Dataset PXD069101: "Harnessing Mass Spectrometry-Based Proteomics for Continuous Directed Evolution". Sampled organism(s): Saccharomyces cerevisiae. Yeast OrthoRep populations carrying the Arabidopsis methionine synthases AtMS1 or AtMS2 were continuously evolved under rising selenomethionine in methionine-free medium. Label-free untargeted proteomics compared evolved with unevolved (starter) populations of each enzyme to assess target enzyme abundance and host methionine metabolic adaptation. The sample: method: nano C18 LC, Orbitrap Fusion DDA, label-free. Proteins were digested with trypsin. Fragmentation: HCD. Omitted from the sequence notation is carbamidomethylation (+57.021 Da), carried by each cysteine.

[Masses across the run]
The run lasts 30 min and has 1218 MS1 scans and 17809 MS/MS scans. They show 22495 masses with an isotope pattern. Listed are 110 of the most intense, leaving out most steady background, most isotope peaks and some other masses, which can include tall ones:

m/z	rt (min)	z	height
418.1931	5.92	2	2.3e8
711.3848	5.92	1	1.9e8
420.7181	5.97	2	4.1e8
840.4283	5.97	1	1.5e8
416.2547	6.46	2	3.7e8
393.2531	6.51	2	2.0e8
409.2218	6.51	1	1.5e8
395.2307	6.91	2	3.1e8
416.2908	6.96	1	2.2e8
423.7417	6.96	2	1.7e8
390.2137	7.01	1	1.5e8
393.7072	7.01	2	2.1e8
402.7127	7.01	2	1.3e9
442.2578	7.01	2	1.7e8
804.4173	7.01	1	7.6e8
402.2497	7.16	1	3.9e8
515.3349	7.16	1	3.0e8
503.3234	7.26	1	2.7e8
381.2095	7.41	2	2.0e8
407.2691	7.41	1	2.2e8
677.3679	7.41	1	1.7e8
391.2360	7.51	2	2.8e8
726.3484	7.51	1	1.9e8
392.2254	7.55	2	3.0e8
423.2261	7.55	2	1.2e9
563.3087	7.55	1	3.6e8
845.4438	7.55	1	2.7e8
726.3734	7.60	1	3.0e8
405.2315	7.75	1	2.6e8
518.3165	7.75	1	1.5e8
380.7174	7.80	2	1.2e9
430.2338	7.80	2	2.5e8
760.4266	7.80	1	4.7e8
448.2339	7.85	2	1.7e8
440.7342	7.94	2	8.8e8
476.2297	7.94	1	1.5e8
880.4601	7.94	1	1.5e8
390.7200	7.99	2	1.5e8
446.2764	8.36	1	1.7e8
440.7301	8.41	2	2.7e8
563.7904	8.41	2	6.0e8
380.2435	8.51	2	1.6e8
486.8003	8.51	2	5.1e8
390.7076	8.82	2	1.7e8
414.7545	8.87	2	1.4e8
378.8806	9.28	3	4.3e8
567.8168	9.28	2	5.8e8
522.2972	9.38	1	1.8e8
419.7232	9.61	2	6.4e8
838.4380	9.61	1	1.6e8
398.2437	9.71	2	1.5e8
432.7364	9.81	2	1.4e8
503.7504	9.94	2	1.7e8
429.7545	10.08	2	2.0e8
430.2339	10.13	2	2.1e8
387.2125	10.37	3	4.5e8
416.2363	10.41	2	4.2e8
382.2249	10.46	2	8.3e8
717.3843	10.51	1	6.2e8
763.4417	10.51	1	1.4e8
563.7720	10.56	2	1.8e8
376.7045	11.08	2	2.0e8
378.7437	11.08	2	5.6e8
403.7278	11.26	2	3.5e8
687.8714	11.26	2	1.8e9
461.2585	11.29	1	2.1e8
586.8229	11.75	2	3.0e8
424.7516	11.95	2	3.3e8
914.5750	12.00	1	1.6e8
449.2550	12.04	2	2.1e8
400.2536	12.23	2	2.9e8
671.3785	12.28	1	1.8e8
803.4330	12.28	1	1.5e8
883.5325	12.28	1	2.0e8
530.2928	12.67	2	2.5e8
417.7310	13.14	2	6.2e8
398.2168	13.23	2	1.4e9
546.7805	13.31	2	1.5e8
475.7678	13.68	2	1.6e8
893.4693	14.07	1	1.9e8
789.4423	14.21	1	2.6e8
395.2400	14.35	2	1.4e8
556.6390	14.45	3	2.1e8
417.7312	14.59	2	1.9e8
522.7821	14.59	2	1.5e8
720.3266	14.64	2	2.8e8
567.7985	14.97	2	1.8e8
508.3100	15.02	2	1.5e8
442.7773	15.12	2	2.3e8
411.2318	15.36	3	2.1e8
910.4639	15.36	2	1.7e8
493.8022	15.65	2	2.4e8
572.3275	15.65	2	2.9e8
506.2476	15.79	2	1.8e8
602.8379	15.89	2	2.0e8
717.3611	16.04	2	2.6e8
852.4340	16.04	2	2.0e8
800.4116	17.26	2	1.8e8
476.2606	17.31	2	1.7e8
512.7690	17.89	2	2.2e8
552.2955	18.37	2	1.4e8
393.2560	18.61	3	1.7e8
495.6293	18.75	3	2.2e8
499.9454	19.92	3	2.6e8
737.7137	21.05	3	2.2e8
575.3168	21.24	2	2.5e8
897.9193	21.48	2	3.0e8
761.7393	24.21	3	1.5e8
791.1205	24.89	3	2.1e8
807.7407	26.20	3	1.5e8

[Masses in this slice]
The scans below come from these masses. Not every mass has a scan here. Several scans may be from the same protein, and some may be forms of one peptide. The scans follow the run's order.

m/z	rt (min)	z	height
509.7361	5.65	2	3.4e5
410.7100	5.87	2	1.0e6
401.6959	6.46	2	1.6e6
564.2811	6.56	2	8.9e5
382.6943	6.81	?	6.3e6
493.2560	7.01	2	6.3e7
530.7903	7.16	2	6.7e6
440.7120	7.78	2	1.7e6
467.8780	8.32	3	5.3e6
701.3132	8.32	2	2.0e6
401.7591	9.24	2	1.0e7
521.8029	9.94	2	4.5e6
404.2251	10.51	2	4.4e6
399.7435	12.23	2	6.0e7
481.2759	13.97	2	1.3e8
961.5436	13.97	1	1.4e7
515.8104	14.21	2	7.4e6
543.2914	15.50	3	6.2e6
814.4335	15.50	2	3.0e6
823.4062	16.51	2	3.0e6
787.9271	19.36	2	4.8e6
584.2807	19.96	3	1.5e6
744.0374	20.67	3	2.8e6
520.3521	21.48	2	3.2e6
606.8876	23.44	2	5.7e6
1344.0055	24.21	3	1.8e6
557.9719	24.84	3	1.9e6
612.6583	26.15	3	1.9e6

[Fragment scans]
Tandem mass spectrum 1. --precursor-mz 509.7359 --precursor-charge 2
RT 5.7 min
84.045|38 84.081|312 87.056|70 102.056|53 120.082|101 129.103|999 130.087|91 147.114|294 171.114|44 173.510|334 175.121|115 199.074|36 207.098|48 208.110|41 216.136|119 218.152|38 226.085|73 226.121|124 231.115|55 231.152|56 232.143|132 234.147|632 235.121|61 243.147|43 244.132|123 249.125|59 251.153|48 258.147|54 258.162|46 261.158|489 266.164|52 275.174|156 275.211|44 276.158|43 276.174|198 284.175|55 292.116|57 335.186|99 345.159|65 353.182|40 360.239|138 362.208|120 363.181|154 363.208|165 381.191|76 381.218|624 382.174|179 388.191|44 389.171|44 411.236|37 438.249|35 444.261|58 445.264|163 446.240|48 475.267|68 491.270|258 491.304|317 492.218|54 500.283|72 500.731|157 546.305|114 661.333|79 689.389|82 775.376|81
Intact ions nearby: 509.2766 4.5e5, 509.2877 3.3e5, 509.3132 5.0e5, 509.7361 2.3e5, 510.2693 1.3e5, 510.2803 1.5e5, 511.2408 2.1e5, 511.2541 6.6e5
Peptide: ENNDADKGR - 90%
Fragment ions:
84.081 imm(K-NH3)
500.731 p-H2O++
360.239 y3+
232.143 y2+
175.121 y1+
546.305 y5+
775.376 y7+
661.333 y6+
226.085 b2-H2O+
87.056 imm(N)
475.267 y4+
102.056 a1+
388.191 y7++
84.045 imm(E-H2O)

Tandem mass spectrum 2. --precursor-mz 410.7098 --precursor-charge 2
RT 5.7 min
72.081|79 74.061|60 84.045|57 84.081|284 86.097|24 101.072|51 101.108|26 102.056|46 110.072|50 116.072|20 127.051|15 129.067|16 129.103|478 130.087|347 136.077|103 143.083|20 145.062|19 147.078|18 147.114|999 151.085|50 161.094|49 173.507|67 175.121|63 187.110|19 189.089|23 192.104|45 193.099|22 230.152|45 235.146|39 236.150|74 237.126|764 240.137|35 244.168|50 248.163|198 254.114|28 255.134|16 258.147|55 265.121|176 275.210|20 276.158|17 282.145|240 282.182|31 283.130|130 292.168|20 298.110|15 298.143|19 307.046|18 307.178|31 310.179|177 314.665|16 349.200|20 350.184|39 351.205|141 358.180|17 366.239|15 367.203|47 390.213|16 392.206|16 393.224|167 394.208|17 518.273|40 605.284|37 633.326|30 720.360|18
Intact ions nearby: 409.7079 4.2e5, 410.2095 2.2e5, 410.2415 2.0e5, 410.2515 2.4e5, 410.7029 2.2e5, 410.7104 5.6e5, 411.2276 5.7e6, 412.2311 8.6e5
Peptide: SKDDVEK - 95%
Fragment ions:
147.114 y1+
129.103 y1-H2O+
130.087 y1-NH3+
84.081 imm(K-NH3)
72.081 imm(V)
84.045 imm(E-H2O)
258.147 y2-H2O+
102.056 imm(E)
605.284 y5+
101.108 imm(K)
358.180 y6-H2O++
276.158 y2+

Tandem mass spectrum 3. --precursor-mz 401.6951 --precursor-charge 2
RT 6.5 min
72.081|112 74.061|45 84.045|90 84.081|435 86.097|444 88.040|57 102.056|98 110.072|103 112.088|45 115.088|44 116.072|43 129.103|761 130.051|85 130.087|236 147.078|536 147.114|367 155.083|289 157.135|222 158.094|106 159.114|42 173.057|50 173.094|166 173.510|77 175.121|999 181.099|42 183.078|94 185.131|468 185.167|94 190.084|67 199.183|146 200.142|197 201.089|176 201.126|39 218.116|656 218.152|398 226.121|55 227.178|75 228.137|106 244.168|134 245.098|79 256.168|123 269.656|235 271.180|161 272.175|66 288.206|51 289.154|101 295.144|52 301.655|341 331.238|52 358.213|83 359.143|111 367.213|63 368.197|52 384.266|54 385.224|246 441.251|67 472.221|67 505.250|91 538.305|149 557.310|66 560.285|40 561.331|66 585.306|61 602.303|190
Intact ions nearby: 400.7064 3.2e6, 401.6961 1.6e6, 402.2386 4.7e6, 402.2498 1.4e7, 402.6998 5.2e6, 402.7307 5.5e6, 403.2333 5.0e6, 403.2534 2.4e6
Peptide: EAPM(ox)NPK - 99%
Fragment ions:
129.103 y1-H2O+
84.081 imm(K-NH3)
147.114 y1+
301.655 y5++
130.087 y1-NH3+
269.656 y5-CH4SO++
602.303 y5+
201.089 b2+
173.094 a2+
538.305 y5-CH4SO+
244.168 y2+
102.056 a1+
183.078 b2-H2O+
505.250 y4+
84.045 imm(E-H2O)
358.213 y3+
441.251 y4-CH4SO+

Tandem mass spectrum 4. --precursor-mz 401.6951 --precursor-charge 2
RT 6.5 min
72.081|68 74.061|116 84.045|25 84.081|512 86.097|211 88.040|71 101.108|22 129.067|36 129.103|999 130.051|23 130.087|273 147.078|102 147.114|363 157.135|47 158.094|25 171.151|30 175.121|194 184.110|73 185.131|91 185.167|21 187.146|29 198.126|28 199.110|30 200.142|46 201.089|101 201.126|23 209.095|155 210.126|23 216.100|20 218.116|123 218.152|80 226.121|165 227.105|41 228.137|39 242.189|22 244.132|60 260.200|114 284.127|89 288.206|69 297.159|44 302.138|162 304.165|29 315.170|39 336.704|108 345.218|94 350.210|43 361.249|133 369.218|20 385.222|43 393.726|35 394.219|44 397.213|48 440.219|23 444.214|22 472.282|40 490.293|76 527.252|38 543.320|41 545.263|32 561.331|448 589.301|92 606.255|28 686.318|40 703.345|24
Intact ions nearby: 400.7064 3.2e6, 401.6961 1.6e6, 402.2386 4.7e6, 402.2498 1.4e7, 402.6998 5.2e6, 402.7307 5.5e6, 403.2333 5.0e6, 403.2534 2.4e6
Peptide: no reliable match

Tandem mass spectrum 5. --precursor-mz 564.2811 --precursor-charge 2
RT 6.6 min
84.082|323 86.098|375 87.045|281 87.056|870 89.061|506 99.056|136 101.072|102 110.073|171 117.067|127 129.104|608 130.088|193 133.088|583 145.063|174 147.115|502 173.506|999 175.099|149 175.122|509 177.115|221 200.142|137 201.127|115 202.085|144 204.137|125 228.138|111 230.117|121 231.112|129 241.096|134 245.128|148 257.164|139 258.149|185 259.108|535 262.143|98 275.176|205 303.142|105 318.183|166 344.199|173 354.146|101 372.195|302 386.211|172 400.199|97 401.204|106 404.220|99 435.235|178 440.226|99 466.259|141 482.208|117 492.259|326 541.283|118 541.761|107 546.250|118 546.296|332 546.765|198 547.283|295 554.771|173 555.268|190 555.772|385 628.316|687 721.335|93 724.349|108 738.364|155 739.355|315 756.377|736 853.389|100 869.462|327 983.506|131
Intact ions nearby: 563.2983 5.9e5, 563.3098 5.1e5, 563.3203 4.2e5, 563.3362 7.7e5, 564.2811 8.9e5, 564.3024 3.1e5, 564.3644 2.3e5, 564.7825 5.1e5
Peptide: GSNLQSHEQK - 99%
Fragment ions:
87.056 imm(N)
756.377 y6+
628.316 y5+
129.104 y1-H2O+
259.108 b3+
147.115 y1+
555.772 p-NH3++
86.098 imm(L/I)
869.462 y7+
492.259 y8++
84.082 imm(K-NH3)
739.355 y6-NH3+
372.195 b4+
275.176 y2+
130.088 y1-NH3+
258.149 y2-NH3+
435.235 y7++
145.063 b2+
344.199 a4+
386.211 y3-H2O+
110.073 imm(H)
738.364 y6-H2O+
202.085 int SN
257.164 y2-H2O+
200.142 int NL-CO
241.096 b3-H2O+
983.506 y8+
231.112 a3+
117.067 a2+
541.283 y4+
482.208 int QSHE
228.138 int NL
724.349 b7+
101.072 imm(Q)
354.146 int SHE
853.389 b8+
404.220 y3+

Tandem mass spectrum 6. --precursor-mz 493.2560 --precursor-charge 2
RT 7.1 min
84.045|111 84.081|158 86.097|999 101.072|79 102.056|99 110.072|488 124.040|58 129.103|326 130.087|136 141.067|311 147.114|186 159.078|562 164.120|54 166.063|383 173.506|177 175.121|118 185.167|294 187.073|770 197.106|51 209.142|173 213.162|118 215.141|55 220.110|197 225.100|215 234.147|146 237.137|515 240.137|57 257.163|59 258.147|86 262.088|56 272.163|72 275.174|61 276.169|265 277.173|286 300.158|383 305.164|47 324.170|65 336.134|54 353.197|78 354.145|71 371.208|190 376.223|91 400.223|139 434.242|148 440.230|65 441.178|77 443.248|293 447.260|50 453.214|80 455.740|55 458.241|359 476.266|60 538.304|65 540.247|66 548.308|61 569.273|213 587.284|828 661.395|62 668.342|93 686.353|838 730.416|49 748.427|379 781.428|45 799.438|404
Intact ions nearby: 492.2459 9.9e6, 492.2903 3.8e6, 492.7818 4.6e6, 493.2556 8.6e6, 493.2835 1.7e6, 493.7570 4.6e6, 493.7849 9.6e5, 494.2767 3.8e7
Peptide: GELVESHSK - 99%
Fragment ions:
86.097 imm(L/I)
686.353 y6+
587.284 y5+
187.073 b2+
159.078 a2+
110.072 imm(H)
799.438 y7+
300.158 b3+
458.241 y4+
129.103 y1-H2O+
185.167 int LV-CO
225.100 int SH
569.273 y5-H2O+
371.208 y3+
147.114 y1+
84.081 imm(K-NH3)
234.147 y2+
400.223 y7++
130.087 y1-NH3+
213.162 int LV
84.045 imm(E-H2O)
102.056 imm(E)
668.342 y6-H2O+
453.214 int VESH
353.197 y3-H2O+
441.178 int ESHS
272.163 a3+
354.145 int ESH
440.230 y4-H2O+
455.740 y8-H2O++
336.134 int ESH-H2O
197.106 int SH-CO
781.428 y7-H2O+

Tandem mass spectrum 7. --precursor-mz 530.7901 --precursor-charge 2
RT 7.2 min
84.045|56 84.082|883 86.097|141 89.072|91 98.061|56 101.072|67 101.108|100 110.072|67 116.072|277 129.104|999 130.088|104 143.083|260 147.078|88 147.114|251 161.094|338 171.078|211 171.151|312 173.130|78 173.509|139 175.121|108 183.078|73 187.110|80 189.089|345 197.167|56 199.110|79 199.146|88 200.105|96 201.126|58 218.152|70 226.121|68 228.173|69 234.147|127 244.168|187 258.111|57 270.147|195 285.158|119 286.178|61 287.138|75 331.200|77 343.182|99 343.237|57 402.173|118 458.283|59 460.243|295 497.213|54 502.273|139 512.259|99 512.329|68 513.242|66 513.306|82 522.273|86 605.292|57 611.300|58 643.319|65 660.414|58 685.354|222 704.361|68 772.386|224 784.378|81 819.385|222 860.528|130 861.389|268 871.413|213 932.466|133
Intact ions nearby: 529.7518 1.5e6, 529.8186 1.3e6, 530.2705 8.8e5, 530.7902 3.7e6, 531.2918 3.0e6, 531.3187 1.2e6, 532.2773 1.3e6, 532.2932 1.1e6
Peptide: KIDVNEQSK - 90%
Fragment ions:
129.104 y1-H2O+
84.082 imm(K-NH3)
147.114 y1+
819.385 y7+
86.097 imm(L/I)
932.466 y8+
234.147 y2+
130.088 y1-NH3+
101.108 a1+
522.273 p-NH3++
704.361 y6+
101.072 imm(Q)
605.292 y5+
84.045 imm(E-H2O)

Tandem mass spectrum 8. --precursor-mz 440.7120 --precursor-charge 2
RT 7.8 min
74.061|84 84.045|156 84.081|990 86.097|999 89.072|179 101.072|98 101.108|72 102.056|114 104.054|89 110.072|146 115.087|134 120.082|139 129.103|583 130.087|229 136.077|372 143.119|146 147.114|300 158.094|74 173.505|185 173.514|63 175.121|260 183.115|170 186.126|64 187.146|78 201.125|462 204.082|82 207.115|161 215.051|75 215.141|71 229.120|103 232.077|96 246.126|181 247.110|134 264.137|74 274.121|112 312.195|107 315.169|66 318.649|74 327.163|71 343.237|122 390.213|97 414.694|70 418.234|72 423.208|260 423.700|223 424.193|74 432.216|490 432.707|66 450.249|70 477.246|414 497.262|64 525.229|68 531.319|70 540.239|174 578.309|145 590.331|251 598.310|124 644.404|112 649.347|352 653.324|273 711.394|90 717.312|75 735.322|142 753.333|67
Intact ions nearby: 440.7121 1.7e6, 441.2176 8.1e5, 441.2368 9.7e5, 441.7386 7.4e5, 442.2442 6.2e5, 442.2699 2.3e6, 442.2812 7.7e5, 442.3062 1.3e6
Peptide: ACAQQFR - 90%
Fragment ions:
649.347 y5+
175.121 y1+
84.045 imm(Q-NH3)
578.309 y4+
120.082 imm(F)
101.072 imm(Q)
232.077 b2+
204.082 a2+
158.094 y1-NH3+
450.249 y3+

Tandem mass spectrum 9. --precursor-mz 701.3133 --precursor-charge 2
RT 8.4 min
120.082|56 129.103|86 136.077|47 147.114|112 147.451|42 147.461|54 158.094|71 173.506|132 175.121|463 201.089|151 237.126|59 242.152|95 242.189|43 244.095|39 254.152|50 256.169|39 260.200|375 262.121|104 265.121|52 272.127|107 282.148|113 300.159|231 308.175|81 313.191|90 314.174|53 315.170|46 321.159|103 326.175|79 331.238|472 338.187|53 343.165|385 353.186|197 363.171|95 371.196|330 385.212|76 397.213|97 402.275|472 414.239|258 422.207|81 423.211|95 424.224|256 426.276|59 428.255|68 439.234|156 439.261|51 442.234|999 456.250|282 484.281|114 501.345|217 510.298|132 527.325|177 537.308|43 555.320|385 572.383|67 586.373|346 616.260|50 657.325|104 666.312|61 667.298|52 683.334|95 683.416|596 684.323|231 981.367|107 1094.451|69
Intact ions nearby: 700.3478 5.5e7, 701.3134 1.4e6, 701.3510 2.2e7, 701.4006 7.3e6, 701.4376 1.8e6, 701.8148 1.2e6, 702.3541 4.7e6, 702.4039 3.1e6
Peptide: IGHLAEDCDSER - 90%
Fragment ions:
175.121 y1+
981.367 y8+
308.175 b3+
158.094 y1-NH3+
1094.451 y9+
616.260 y10++

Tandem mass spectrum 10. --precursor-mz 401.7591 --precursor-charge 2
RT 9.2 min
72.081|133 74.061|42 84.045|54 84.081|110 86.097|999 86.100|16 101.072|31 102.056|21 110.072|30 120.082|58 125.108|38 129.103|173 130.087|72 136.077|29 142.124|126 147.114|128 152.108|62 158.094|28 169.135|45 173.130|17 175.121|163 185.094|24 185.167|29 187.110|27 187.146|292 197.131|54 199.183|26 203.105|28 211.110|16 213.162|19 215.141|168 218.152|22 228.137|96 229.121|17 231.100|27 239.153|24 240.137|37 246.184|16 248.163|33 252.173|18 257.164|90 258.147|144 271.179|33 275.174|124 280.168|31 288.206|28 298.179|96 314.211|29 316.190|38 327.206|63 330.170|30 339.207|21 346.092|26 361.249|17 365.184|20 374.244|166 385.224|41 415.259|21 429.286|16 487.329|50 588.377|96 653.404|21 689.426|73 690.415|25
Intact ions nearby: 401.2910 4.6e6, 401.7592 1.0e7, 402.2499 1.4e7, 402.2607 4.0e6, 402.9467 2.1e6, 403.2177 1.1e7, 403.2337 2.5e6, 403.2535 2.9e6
Peptide: LTTIVQK - 99%
Fragment ions:
86.097 imm(L/I)
187.146 a2+
129.103 y1-H2O+
215.141 b2+
374.244 y3+
258.147 y2-NH3+
72.081 imm(V)
147.114 y1+
275.174 y2+
84.081 imm(K-NH3)
298.179 b3-H2O+
588.377 y5+
228.137 int VQ
257.164 y2-H2O+
689.426 y6+
130.087 y1-NH3+
197.131 b2-H2O+
84.045 imm(Q-NH3)
487.329 y4+
74.061 imm(T)
316.190 b3+
101.072 imm(Q)
185.167 int IV-CO
314.211 int TIV
203.105 int TT
185.094 int TT-H2O
415.259 int TTIV
213.162 int IV

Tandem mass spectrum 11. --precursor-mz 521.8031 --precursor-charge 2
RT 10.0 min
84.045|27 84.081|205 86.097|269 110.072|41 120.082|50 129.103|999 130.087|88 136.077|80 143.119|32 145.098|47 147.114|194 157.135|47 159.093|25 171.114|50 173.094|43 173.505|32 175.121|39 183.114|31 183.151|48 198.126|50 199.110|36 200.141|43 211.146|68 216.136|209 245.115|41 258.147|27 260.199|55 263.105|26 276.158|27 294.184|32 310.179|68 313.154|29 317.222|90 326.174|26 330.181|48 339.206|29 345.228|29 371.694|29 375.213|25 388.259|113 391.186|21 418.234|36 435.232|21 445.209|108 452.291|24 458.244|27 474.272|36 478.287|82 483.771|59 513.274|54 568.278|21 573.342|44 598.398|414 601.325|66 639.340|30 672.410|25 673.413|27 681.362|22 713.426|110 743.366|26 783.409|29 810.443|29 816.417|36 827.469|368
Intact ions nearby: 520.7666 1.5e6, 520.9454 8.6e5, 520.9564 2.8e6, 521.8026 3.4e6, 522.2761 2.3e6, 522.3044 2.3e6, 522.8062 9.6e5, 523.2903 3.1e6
Peptide: SKNDPIAGLK - 99%
Fragment ions:
129.103 y1-H2O+
598.398 y6+
827.469 y8+
86.097 imm(L/I)
216.136 b2+
84.081 imm(K-NH3)
147.114 y1+
388.259 y4+
713.426 y7+
445.209 b4+
317.222 y3+
130.087 y1-NH3+
478.287 y9++
211.146 int PI
260.199 y2+
198.126 b2-H2O+
171.114 int GL
183.151 int PI-CO
330.181 b3+
199.110 b2-NH3+
143.119 int GL-CO
339.206 int PIAG
783.409 b8+
313.154 b3-NH3+
810.443 y8-NH3+
326.174 int DPI
452.291 int PIAGL

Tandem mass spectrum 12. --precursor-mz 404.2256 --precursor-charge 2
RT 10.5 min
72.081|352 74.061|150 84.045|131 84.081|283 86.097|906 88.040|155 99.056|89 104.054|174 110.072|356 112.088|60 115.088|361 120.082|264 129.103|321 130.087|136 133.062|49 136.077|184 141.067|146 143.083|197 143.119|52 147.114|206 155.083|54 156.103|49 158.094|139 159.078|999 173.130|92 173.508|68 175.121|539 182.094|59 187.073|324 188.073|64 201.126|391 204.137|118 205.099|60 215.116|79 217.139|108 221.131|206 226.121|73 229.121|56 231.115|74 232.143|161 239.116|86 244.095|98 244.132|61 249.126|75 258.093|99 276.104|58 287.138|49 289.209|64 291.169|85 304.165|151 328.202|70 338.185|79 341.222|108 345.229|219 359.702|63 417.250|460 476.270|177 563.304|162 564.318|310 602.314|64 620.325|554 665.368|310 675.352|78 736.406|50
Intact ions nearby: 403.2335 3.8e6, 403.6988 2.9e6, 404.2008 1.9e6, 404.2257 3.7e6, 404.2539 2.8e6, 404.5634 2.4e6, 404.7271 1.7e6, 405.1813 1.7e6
Peptide: AATFIER - 99%
Fragment ions:
86.097 imm(L/I)
175.121 y1+
417.250 y3+
115.088 a2+
564.318 y4+
665.368 y5+
120.082 imm(F)
143.083 b2+
304.165 y2+
74.061 imm(T)
158.094 y1-NH3+
84.045 imm(E-H2O)
226.121 b3-H2O+
359.702 y6-H2O++
244.132 b3+
112.088 imm(R-NH3)
736.406 y6+
287.138 y2-NH3+
Looks chimeric with: DAGSMLGR, 2+, precursor 403.70. Ions: b2+ 187.073, y2+ 232.143, b3+ 244.095, y3+ 345.229, y4+ 476.270, y5+ 563.304, y6+ 620.325

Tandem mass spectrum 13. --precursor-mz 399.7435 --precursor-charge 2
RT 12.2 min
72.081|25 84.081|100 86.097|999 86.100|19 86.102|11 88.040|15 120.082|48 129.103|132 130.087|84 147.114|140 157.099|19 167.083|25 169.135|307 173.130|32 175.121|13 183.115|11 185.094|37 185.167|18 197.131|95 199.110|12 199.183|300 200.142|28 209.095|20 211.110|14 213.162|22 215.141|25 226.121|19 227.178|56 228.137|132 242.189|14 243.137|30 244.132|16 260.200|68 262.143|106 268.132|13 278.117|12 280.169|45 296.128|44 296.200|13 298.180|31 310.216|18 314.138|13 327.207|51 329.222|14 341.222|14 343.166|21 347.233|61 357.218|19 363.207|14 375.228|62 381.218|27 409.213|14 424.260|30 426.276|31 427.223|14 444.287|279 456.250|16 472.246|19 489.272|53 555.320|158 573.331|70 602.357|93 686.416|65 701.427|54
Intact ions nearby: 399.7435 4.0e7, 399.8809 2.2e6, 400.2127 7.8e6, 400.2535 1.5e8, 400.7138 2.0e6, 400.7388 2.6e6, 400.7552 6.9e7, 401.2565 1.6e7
Peptide: PVLNLDK - 99%
Fragment ions:
86.097 imm(L/I)
169.135 a2+
147.114 y1+
228.137 int LN
129.103 y1-H2O+
262.143 y2+
84.081 imm(K-NH3)
197.131 b2+
602.357 y5+
130.087 y1-NH3+
375.228 y3+
701.427 y6+
489.272 y4+
327.207 int VLN
424.260 b4+
200.142 int LN-CO
72.081 imm(V)
213.162 int VL
343.166 int NLD
472.246 y4-NH3+
357.218 y3-H2O+
185.167 int VL-CO
310.216 b3+
456.250 int LNLD
244.132 y2-H2O+
88.040 imm(D)
341.222 int LNL

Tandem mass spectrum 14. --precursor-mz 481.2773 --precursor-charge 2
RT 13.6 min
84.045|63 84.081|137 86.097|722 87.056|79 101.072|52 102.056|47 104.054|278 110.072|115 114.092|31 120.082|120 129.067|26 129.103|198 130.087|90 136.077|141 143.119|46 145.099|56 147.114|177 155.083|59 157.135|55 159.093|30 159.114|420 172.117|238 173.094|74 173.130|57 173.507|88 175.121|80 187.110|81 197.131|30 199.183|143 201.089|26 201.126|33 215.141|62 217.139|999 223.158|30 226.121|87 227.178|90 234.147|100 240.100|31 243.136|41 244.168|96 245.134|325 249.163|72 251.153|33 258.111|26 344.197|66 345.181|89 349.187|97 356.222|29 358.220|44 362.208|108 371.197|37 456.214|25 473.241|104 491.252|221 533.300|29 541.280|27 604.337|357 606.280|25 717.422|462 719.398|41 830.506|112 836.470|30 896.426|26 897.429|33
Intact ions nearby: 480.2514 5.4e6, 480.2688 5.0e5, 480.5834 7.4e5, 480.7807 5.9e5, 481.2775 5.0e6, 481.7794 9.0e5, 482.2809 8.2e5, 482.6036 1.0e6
Peptide: MLIIEQSK - 99%
Fragment ions:
217.139 a2+
86.097 imm(L/I)
717.422 y6+
604.337 y5+
245.134 b2+
104.054 imm(M)
491.252 y4+
129.103 y1-H2O+
147.114 y1+
199.183 int LI-CO
84.081 imm(K-NH3)
830.506 y7+
362.208 y3+
473.241 y4-H2O+
234.147 y2+
227.178 int LI
130.087 y1-NH3+
345.181 y3-NH3+
344.197 y3-H2O+
84.045 imm(E-H2O)
215.141 int IE-CO
101.072 imm(Q)
102.056 imm(E)
358.220 b3+
243.136 int IE
371.197 int IEQ
240.100 int EQ-H2O
356.222 int IIE
258.111 int EQ

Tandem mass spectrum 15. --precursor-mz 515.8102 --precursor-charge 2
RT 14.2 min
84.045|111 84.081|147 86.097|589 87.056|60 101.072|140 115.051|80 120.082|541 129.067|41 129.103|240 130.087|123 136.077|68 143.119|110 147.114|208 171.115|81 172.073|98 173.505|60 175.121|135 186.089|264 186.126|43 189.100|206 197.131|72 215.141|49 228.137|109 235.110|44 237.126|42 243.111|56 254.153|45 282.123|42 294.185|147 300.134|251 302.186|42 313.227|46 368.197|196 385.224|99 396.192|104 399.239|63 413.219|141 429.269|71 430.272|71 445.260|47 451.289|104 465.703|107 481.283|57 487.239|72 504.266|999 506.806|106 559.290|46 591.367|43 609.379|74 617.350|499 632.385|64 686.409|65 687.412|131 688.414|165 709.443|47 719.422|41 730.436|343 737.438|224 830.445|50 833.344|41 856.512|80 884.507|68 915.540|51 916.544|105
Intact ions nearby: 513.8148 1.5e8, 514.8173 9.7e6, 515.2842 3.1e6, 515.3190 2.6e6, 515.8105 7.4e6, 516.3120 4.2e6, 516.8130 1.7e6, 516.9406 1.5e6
Peptide: QVPVKANFK - 90%
Fragment ions:
120.082 imm(F)
129.103 y1-H2O+
737.438 b7+
147.114 y1+
294.185 y2+
84.081 imm(K-NH3)
101.072 a1+
130.087 y1-NH3+
84.045 imm(Q-NH3)
228.137 b2+
506.806 p-H2O++
856.512 a8+
884.507 b8+
87.056 imm(N)
709.443 a7+
719.422 b7-H2O+

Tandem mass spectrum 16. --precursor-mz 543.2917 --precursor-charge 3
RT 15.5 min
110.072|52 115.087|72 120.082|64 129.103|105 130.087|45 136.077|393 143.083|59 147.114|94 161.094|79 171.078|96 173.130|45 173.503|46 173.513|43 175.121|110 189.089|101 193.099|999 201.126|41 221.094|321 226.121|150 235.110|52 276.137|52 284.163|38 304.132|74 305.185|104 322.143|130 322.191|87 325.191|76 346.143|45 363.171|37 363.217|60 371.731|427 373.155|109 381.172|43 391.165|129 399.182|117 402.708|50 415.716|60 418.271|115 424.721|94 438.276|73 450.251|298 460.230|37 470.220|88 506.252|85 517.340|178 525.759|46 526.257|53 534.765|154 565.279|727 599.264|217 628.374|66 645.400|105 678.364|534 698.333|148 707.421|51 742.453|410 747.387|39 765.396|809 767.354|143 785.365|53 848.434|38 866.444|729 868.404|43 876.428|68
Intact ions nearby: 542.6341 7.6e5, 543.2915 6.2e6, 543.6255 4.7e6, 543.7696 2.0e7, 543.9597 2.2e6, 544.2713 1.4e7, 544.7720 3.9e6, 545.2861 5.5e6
Peptide: NFHAEVSTPQVLSAK - 99%
Fragment ions:
371.731 y7++
742.453 y7+
599.264 b5+
517.340 y5+
698.333 b6+
767.354 b7-H2O+
399.182 b3+
418.271 y4+
645.400 y6+
129.103 y1-H2O+
305.185 y3+
147.114 y1+
470.220 b4+
325.191 int PQV
438.276 int PQVL
628.374 y6-NH3+
120.082 imm(F)
363.217 y7-NH3++
785.365 b7+
110.072 imm(H)
130.087 y1-NH3+
868.404 b8-H2O+
381.172 b3-H2O+
201.126 y2-NH3+

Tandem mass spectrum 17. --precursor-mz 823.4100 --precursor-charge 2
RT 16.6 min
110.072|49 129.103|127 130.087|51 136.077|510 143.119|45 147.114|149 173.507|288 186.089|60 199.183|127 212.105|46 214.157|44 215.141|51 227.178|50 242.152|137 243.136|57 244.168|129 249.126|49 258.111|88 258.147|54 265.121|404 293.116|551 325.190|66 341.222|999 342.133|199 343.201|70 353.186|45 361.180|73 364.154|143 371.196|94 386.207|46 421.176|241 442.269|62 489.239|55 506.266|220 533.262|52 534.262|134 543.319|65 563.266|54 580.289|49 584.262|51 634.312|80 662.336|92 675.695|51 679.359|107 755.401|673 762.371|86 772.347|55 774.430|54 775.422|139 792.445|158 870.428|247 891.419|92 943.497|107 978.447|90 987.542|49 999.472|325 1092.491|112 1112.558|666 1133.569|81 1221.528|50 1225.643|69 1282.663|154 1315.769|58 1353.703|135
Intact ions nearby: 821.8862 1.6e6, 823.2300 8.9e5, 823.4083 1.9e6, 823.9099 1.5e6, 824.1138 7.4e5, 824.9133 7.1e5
Peptide: YEAGILEDPDTTPPK - 99%
Fragment ions:
341.222 y3+
755.401 y7+
1112.558 y10+
293.116 b2+
136.077 imm(Y)
265.121 a2+
999.472 y9+
870.428 y8+
421.176 b4+
506.266 a5+
342.133 int EDP
1282.663 y12+
147.114 y1+
364.154 b3+
242.152 int AGI
1353.703 y13+
534.262 b5+
244.168 y2+
129.103 y1-H2O+
199.183 int IL-CO
371.196 int EAGI
891.419 b8+
258.111 int EAG
1225.643 y11+
543.319 y5+
442.269 y4+
243.136 int LE
215.141 int LE-CO
130.087 y1-NH3+
227.178 int IL

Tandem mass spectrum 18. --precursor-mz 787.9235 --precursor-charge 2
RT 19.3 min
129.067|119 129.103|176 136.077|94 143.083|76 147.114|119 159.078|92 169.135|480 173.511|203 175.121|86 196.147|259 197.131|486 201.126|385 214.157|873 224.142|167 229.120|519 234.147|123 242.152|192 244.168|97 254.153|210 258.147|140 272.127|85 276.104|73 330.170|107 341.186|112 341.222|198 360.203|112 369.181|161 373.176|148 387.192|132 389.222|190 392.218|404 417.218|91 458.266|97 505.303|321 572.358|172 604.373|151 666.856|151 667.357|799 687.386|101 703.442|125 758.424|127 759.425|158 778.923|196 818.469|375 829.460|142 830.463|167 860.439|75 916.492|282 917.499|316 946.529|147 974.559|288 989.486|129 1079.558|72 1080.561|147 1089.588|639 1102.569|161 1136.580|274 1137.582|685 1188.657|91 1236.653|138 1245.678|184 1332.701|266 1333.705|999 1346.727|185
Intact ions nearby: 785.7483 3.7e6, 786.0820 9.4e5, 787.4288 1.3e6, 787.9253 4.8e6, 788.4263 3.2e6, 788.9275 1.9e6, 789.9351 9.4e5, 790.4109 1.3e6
Peptide: VETGVDGVDVVIGTSK - 99%
Fragment ions:
1089.588 y11+
229.120 b2+
392.218 y4+
201.126 a2+
818.469 y8+
505.303 y5+
974.559 y10+
778.923 p-H2O++
1346.727 y14+
1245.678 y13+
129.103 y1-H2O+
369.181 b4-H2O+
604.373 y6+
373.176 int TGVD
258.147 int TGV
387.192 b4+
703.442 y7+
234.147 y2+
147.114 y1+
330.170 b3+
1188.657 y12+
272.127 int GVD

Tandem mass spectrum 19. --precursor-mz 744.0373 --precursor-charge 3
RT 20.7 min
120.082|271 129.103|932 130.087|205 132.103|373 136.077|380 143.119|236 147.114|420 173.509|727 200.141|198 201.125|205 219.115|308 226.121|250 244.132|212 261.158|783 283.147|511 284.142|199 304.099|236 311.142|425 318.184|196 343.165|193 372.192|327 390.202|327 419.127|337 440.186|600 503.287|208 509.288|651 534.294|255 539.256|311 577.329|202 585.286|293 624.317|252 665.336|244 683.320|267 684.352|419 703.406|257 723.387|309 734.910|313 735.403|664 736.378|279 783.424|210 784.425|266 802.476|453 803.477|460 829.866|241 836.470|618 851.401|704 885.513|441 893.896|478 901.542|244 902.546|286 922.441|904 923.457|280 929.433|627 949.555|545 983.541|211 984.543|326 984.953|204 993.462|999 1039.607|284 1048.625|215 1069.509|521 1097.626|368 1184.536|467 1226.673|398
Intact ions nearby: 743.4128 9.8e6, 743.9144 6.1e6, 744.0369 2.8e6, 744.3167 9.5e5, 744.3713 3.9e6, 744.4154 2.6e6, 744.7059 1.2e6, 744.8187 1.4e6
Peptide: AKPWSTDENQAHISYEAGIL - 80%
Fragment ions:
993.462 b18++
929.433 b16++
136.077 imm(Y)
132.103 y1+
683.320 b12++
984.953 b18-NH3++
200.141 b2+

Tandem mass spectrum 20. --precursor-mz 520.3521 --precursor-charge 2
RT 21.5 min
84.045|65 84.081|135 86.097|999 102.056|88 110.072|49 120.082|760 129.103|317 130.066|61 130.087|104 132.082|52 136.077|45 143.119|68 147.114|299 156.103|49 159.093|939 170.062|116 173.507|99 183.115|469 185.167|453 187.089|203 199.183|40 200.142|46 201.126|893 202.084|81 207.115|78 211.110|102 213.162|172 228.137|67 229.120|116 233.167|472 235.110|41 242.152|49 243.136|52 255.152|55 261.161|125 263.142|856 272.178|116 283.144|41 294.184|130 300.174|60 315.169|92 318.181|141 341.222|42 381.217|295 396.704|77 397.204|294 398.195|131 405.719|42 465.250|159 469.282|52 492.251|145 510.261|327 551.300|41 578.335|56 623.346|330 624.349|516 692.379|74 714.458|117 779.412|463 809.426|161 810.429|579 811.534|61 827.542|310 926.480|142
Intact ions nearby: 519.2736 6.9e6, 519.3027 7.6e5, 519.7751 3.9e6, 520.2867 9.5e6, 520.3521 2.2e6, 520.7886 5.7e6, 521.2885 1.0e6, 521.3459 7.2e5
Peptide: VILNIQLVK - 90%
Fragment ions:
86.097 imm(L/I)
185.167 a2+
129.103 y1-H2O+
827.542 y7+
147.114 y1+
213.162 b2+
84.081 imm(K-NH3)
714.458 y6+
130.087 y1-NH3+
84.045 imm(Q-NH3)

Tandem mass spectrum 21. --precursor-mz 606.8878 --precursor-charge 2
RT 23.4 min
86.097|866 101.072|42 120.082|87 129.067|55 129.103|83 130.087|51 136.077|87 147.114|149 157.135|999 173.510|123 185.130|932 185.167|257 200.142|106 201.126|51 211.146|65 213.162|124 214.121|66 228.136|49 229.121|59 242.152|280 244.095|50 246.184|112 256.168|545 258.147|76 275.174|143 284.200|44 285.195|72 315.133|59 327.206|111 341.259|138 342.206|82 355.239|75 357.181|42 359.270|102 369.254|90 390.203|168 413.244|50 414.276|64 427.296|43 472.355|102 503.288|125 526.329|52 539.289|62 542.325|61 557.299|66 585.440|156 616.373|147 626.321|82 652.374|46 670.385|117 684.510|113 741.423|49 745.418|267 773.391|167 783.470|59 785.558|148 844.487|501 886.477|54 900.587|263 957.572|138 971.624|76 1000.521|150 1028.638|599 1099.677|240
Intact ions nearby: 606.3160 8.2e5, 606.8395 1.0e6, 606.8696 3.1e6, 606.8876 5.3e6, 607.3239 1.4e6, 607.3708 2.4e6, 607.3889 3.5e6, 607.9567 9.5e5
Peptide: LAGADTVLLIVK - 99%
Fragment ions:
157.135 a2+
185.130 b2+
86.097 imm(L/I)
1028.638 y10+
242.152 b3+
900.587 y8+
185.167 int VL-CO
1099.677 y11+
585.440 y5+
147.114 y1+
785.558 y7+
341.259 y3-H2O+
213.162 int VL
684.510 y6+
246.184 y2+
472.355 y4+
359.270 y3+
129.103 y1-H2O+
971.624 y9+
315.133 int AGAD
129.067 int AG
130.087 y1-NH3+
201.126 int TV
244.095 int GAD
741.423 b8+
427.296 int TVLL
101.072 int AG-CO

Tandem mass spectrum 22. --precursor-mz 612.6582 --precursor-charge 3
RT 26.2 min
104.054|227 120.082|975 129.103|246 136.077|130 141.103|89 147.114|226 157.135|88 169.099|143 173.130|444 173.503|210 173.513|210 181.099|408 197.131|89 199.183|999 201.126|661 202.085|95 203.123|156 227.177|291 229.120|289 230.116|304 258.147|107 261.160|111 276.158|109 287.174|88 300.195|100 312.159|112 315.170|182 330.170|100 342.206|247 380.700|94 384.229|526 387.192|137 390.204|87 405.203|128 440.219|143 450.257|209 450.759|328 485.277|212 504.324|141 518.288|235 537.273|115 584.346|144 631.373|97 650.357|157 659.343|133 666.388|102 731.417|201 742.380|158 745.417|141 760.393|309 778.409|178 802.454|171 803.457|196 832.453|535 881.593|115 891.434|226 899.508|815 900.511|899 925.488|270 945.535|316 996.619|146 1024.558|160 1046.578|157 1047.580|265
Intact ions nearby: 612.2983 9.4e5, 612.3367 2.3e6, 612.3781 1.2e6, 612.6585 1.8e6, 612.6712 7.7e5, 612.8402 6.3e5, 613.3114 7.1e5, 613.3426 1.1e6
Peptide: KDSTLNTMISNIIEEK - 99%
Fragment ions:
832.453 y7+
945.535 y8+
760.393 b7+
129.103 y1-H2O+
518.288 y4+
104.054 imm(M)
147.114 y1+
891.434 b8+
315.170 int ISN
742.380 b7-H2O+
745.417 y6+
387.192 y3-H2O+
659.343 b6+
405.203 y3+
537.273 b10-H2O++
276.158 y2+
258.147 y2-H2O+
631.373 y5+
380.700 b7++

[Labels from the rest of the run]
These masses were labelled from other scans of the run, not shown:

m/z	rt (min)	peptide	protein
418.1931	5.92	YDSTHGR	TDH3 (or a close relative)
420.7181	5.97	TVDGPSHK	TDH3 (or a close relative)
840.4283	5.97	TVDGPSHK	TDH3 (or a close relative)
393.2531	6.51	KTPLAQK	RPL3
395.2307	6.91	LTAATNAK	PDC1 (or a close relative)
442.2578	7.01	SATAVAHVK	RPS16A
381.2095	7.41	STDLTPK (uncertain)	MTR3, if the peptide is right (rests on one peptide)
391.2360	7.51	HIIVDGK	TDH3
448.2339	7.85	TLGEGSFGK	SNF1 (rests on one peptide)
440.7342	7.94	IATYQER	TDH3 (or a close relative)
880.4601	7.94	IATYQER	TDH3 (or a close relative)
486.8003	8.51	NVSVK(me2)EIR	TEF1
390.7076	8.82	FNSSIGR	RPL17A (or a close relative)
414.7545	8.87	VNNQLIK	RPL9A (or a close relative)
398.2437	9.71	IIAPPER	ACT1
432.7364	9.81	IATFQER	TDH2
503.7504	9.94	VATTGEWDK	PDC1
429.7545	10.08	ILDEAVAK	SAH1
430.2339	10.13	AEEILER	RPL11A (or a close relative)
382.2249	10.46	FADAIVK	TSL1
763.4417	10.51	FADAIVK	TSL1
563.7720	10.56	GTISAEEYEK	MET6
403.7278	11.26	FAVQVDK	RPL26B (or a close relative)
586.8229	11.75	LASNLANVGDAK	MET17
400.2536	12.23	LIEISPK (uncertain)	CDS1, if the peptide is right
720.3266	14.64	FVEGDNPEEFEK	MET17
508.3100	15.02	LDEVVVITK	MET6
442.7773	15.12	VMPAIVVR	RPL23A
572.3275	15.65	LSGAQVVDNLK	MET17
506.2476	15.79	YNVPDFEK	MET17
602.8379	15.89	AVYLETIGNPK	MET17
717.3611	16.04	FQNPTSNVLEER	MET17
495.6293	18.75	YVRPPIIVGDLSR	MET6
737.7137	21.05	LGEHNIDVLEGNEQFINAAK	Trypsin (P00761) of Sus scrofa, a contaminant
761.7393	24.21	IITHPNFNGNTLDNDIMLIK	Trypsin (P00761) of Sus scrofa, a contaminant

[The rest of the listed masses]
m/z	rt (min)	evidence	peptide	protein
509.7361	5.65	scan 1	ENNDADKGR	RIP1
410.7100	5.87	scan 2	SKDDVEK	YRB2 (or a close relative)
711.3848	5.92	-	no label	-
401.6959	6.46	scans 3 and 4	EAPM(ox)NPK	ACT1
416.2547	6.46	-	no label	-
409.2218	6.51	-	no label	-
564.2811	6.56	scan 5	GSNLQSHEQK	STF2
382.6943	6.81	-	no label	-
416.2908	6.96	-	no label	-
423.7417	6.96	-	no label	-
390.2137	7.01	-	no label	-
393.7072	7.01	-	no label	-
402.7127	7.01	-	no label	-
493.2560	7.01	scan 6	GELVESHSK	YEF3
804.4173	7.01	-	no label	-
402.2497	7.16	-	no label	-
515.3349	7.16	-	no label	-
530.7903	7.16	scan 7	KIDVNEQSK	TRP3
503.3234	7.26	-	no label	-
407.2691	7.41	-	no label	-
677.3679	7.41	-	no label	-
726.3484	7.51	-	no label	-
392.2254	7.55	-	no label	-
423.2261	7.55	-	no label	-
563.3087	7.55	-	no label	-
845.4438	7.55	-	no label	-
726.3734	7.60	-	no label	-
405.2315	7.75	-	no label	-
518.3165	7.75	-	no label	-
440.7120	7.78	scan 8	ACAQQFR	ADE3
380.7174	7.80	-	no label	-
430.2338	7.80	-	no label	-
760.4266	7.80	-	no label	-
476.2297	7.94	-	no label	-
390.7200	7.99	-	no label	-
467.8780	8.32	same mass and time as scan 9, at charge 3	IGHLAEDCDSER	GIS2
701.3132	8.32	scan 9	IGHLAEDCDSER	GIS2
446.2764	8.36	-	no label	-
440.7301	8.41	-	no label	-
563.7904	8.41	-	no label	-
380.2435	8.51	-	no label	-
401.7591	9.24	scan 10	LTTIVQK	ADE3
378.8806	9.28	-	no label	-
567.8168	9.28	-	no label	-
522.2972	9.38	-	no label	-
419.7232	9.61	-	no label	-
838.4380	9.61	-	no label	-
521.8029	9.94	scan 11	SKNDPIAGLK	PDA1
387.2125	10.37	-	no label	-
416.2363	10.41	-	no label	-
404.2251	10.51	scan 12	AATFIER	NIT3
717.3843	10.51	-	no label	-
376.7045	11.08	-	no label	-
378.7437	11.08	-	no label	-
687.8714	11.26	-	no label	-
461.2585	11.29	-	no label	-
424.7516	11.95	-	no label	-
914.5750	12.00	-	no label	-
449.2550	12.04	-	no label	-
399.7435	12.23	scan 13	PVLNLDK	RPL28
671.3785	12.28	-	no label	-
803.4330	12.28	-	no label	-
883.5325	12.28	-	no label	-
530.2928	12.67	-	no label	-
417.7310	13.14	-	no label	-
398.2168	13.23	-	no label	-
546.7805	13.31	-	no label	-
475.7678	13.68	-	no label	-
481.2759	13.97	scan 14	MLIIEQSK	CCT5
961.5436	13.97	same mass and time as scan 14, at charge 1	MLIIEQSK	CCT5
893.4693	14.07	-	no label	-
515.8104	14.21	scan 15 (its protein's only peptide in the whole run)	QVPVKANFK	ISC10 (rests on one peptide)
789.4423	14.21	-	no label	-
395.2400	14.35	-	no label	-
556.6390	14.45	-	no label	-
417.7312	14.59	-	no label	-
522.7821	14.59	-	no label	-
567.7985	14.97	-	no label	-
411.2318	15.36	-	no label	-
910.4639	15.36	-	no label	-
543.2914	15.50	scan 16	NFHAEVSTPQVLSAK	LYS20
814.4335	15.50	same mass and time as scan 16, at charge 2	NFHAEVSTPQVLSAK	LYS20
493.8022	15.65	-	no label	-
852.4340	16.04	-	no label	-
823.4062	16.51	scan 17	YEAGILEDPDTTPPK	ARG1
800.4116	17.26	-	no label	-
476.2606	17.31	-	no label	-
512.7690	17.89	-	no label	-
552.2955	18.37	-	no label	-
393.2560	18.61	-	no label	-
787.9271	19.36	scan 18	VETGVDGVDVVIGTSK	LYS20 (or a close relative)
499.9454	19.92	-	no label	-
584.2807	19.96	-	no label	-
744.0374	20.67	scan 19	AKPWSTDENQAHISYEAGIL (uncertain)	ARG1, if the peptide is right
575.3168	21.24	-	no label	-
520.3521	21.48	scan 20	VILNIQLVK	YRB2
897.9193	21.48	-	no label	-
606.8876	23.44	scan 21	LAGADTVLLIVK	TRP3
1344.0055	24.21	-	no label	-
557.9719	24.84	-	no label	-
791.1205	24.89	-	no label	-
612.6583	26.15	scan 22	KDSTLNTMISNIIEEK	RIB5
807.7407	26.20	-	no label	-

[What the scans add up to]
- Scans 2 and 20: 2 peptides of Ran-specific GTPase-activating protein 2 (YRB2, P40517). These scans cover residues 245-251 and 264-272 of its 327 residues. 1 of the peptides could also come from a close relative.
- Scans 7 and 21: 2 peptides of Multifunctional tryptophan biosynthesis protein (TRP3, P00937). These scans cover residues 225-233 and 357-368 of its 484 residues.
- Scans 8 and 10: 2 peptides of C-1-tetrahydrofolate synthase, cytoplasmic (ADE3, P07245). These scans cover residues 10-16 and 838-844 of its 946 residues.
- Scans 16 and 18: 2 peptides of Homocitrate synthase, cytosolic isozyme (LYS20, P48570). These scans cover residues 103-118 and 389-403 of its 428 residues. 1 of the peptides could also come from a close relative.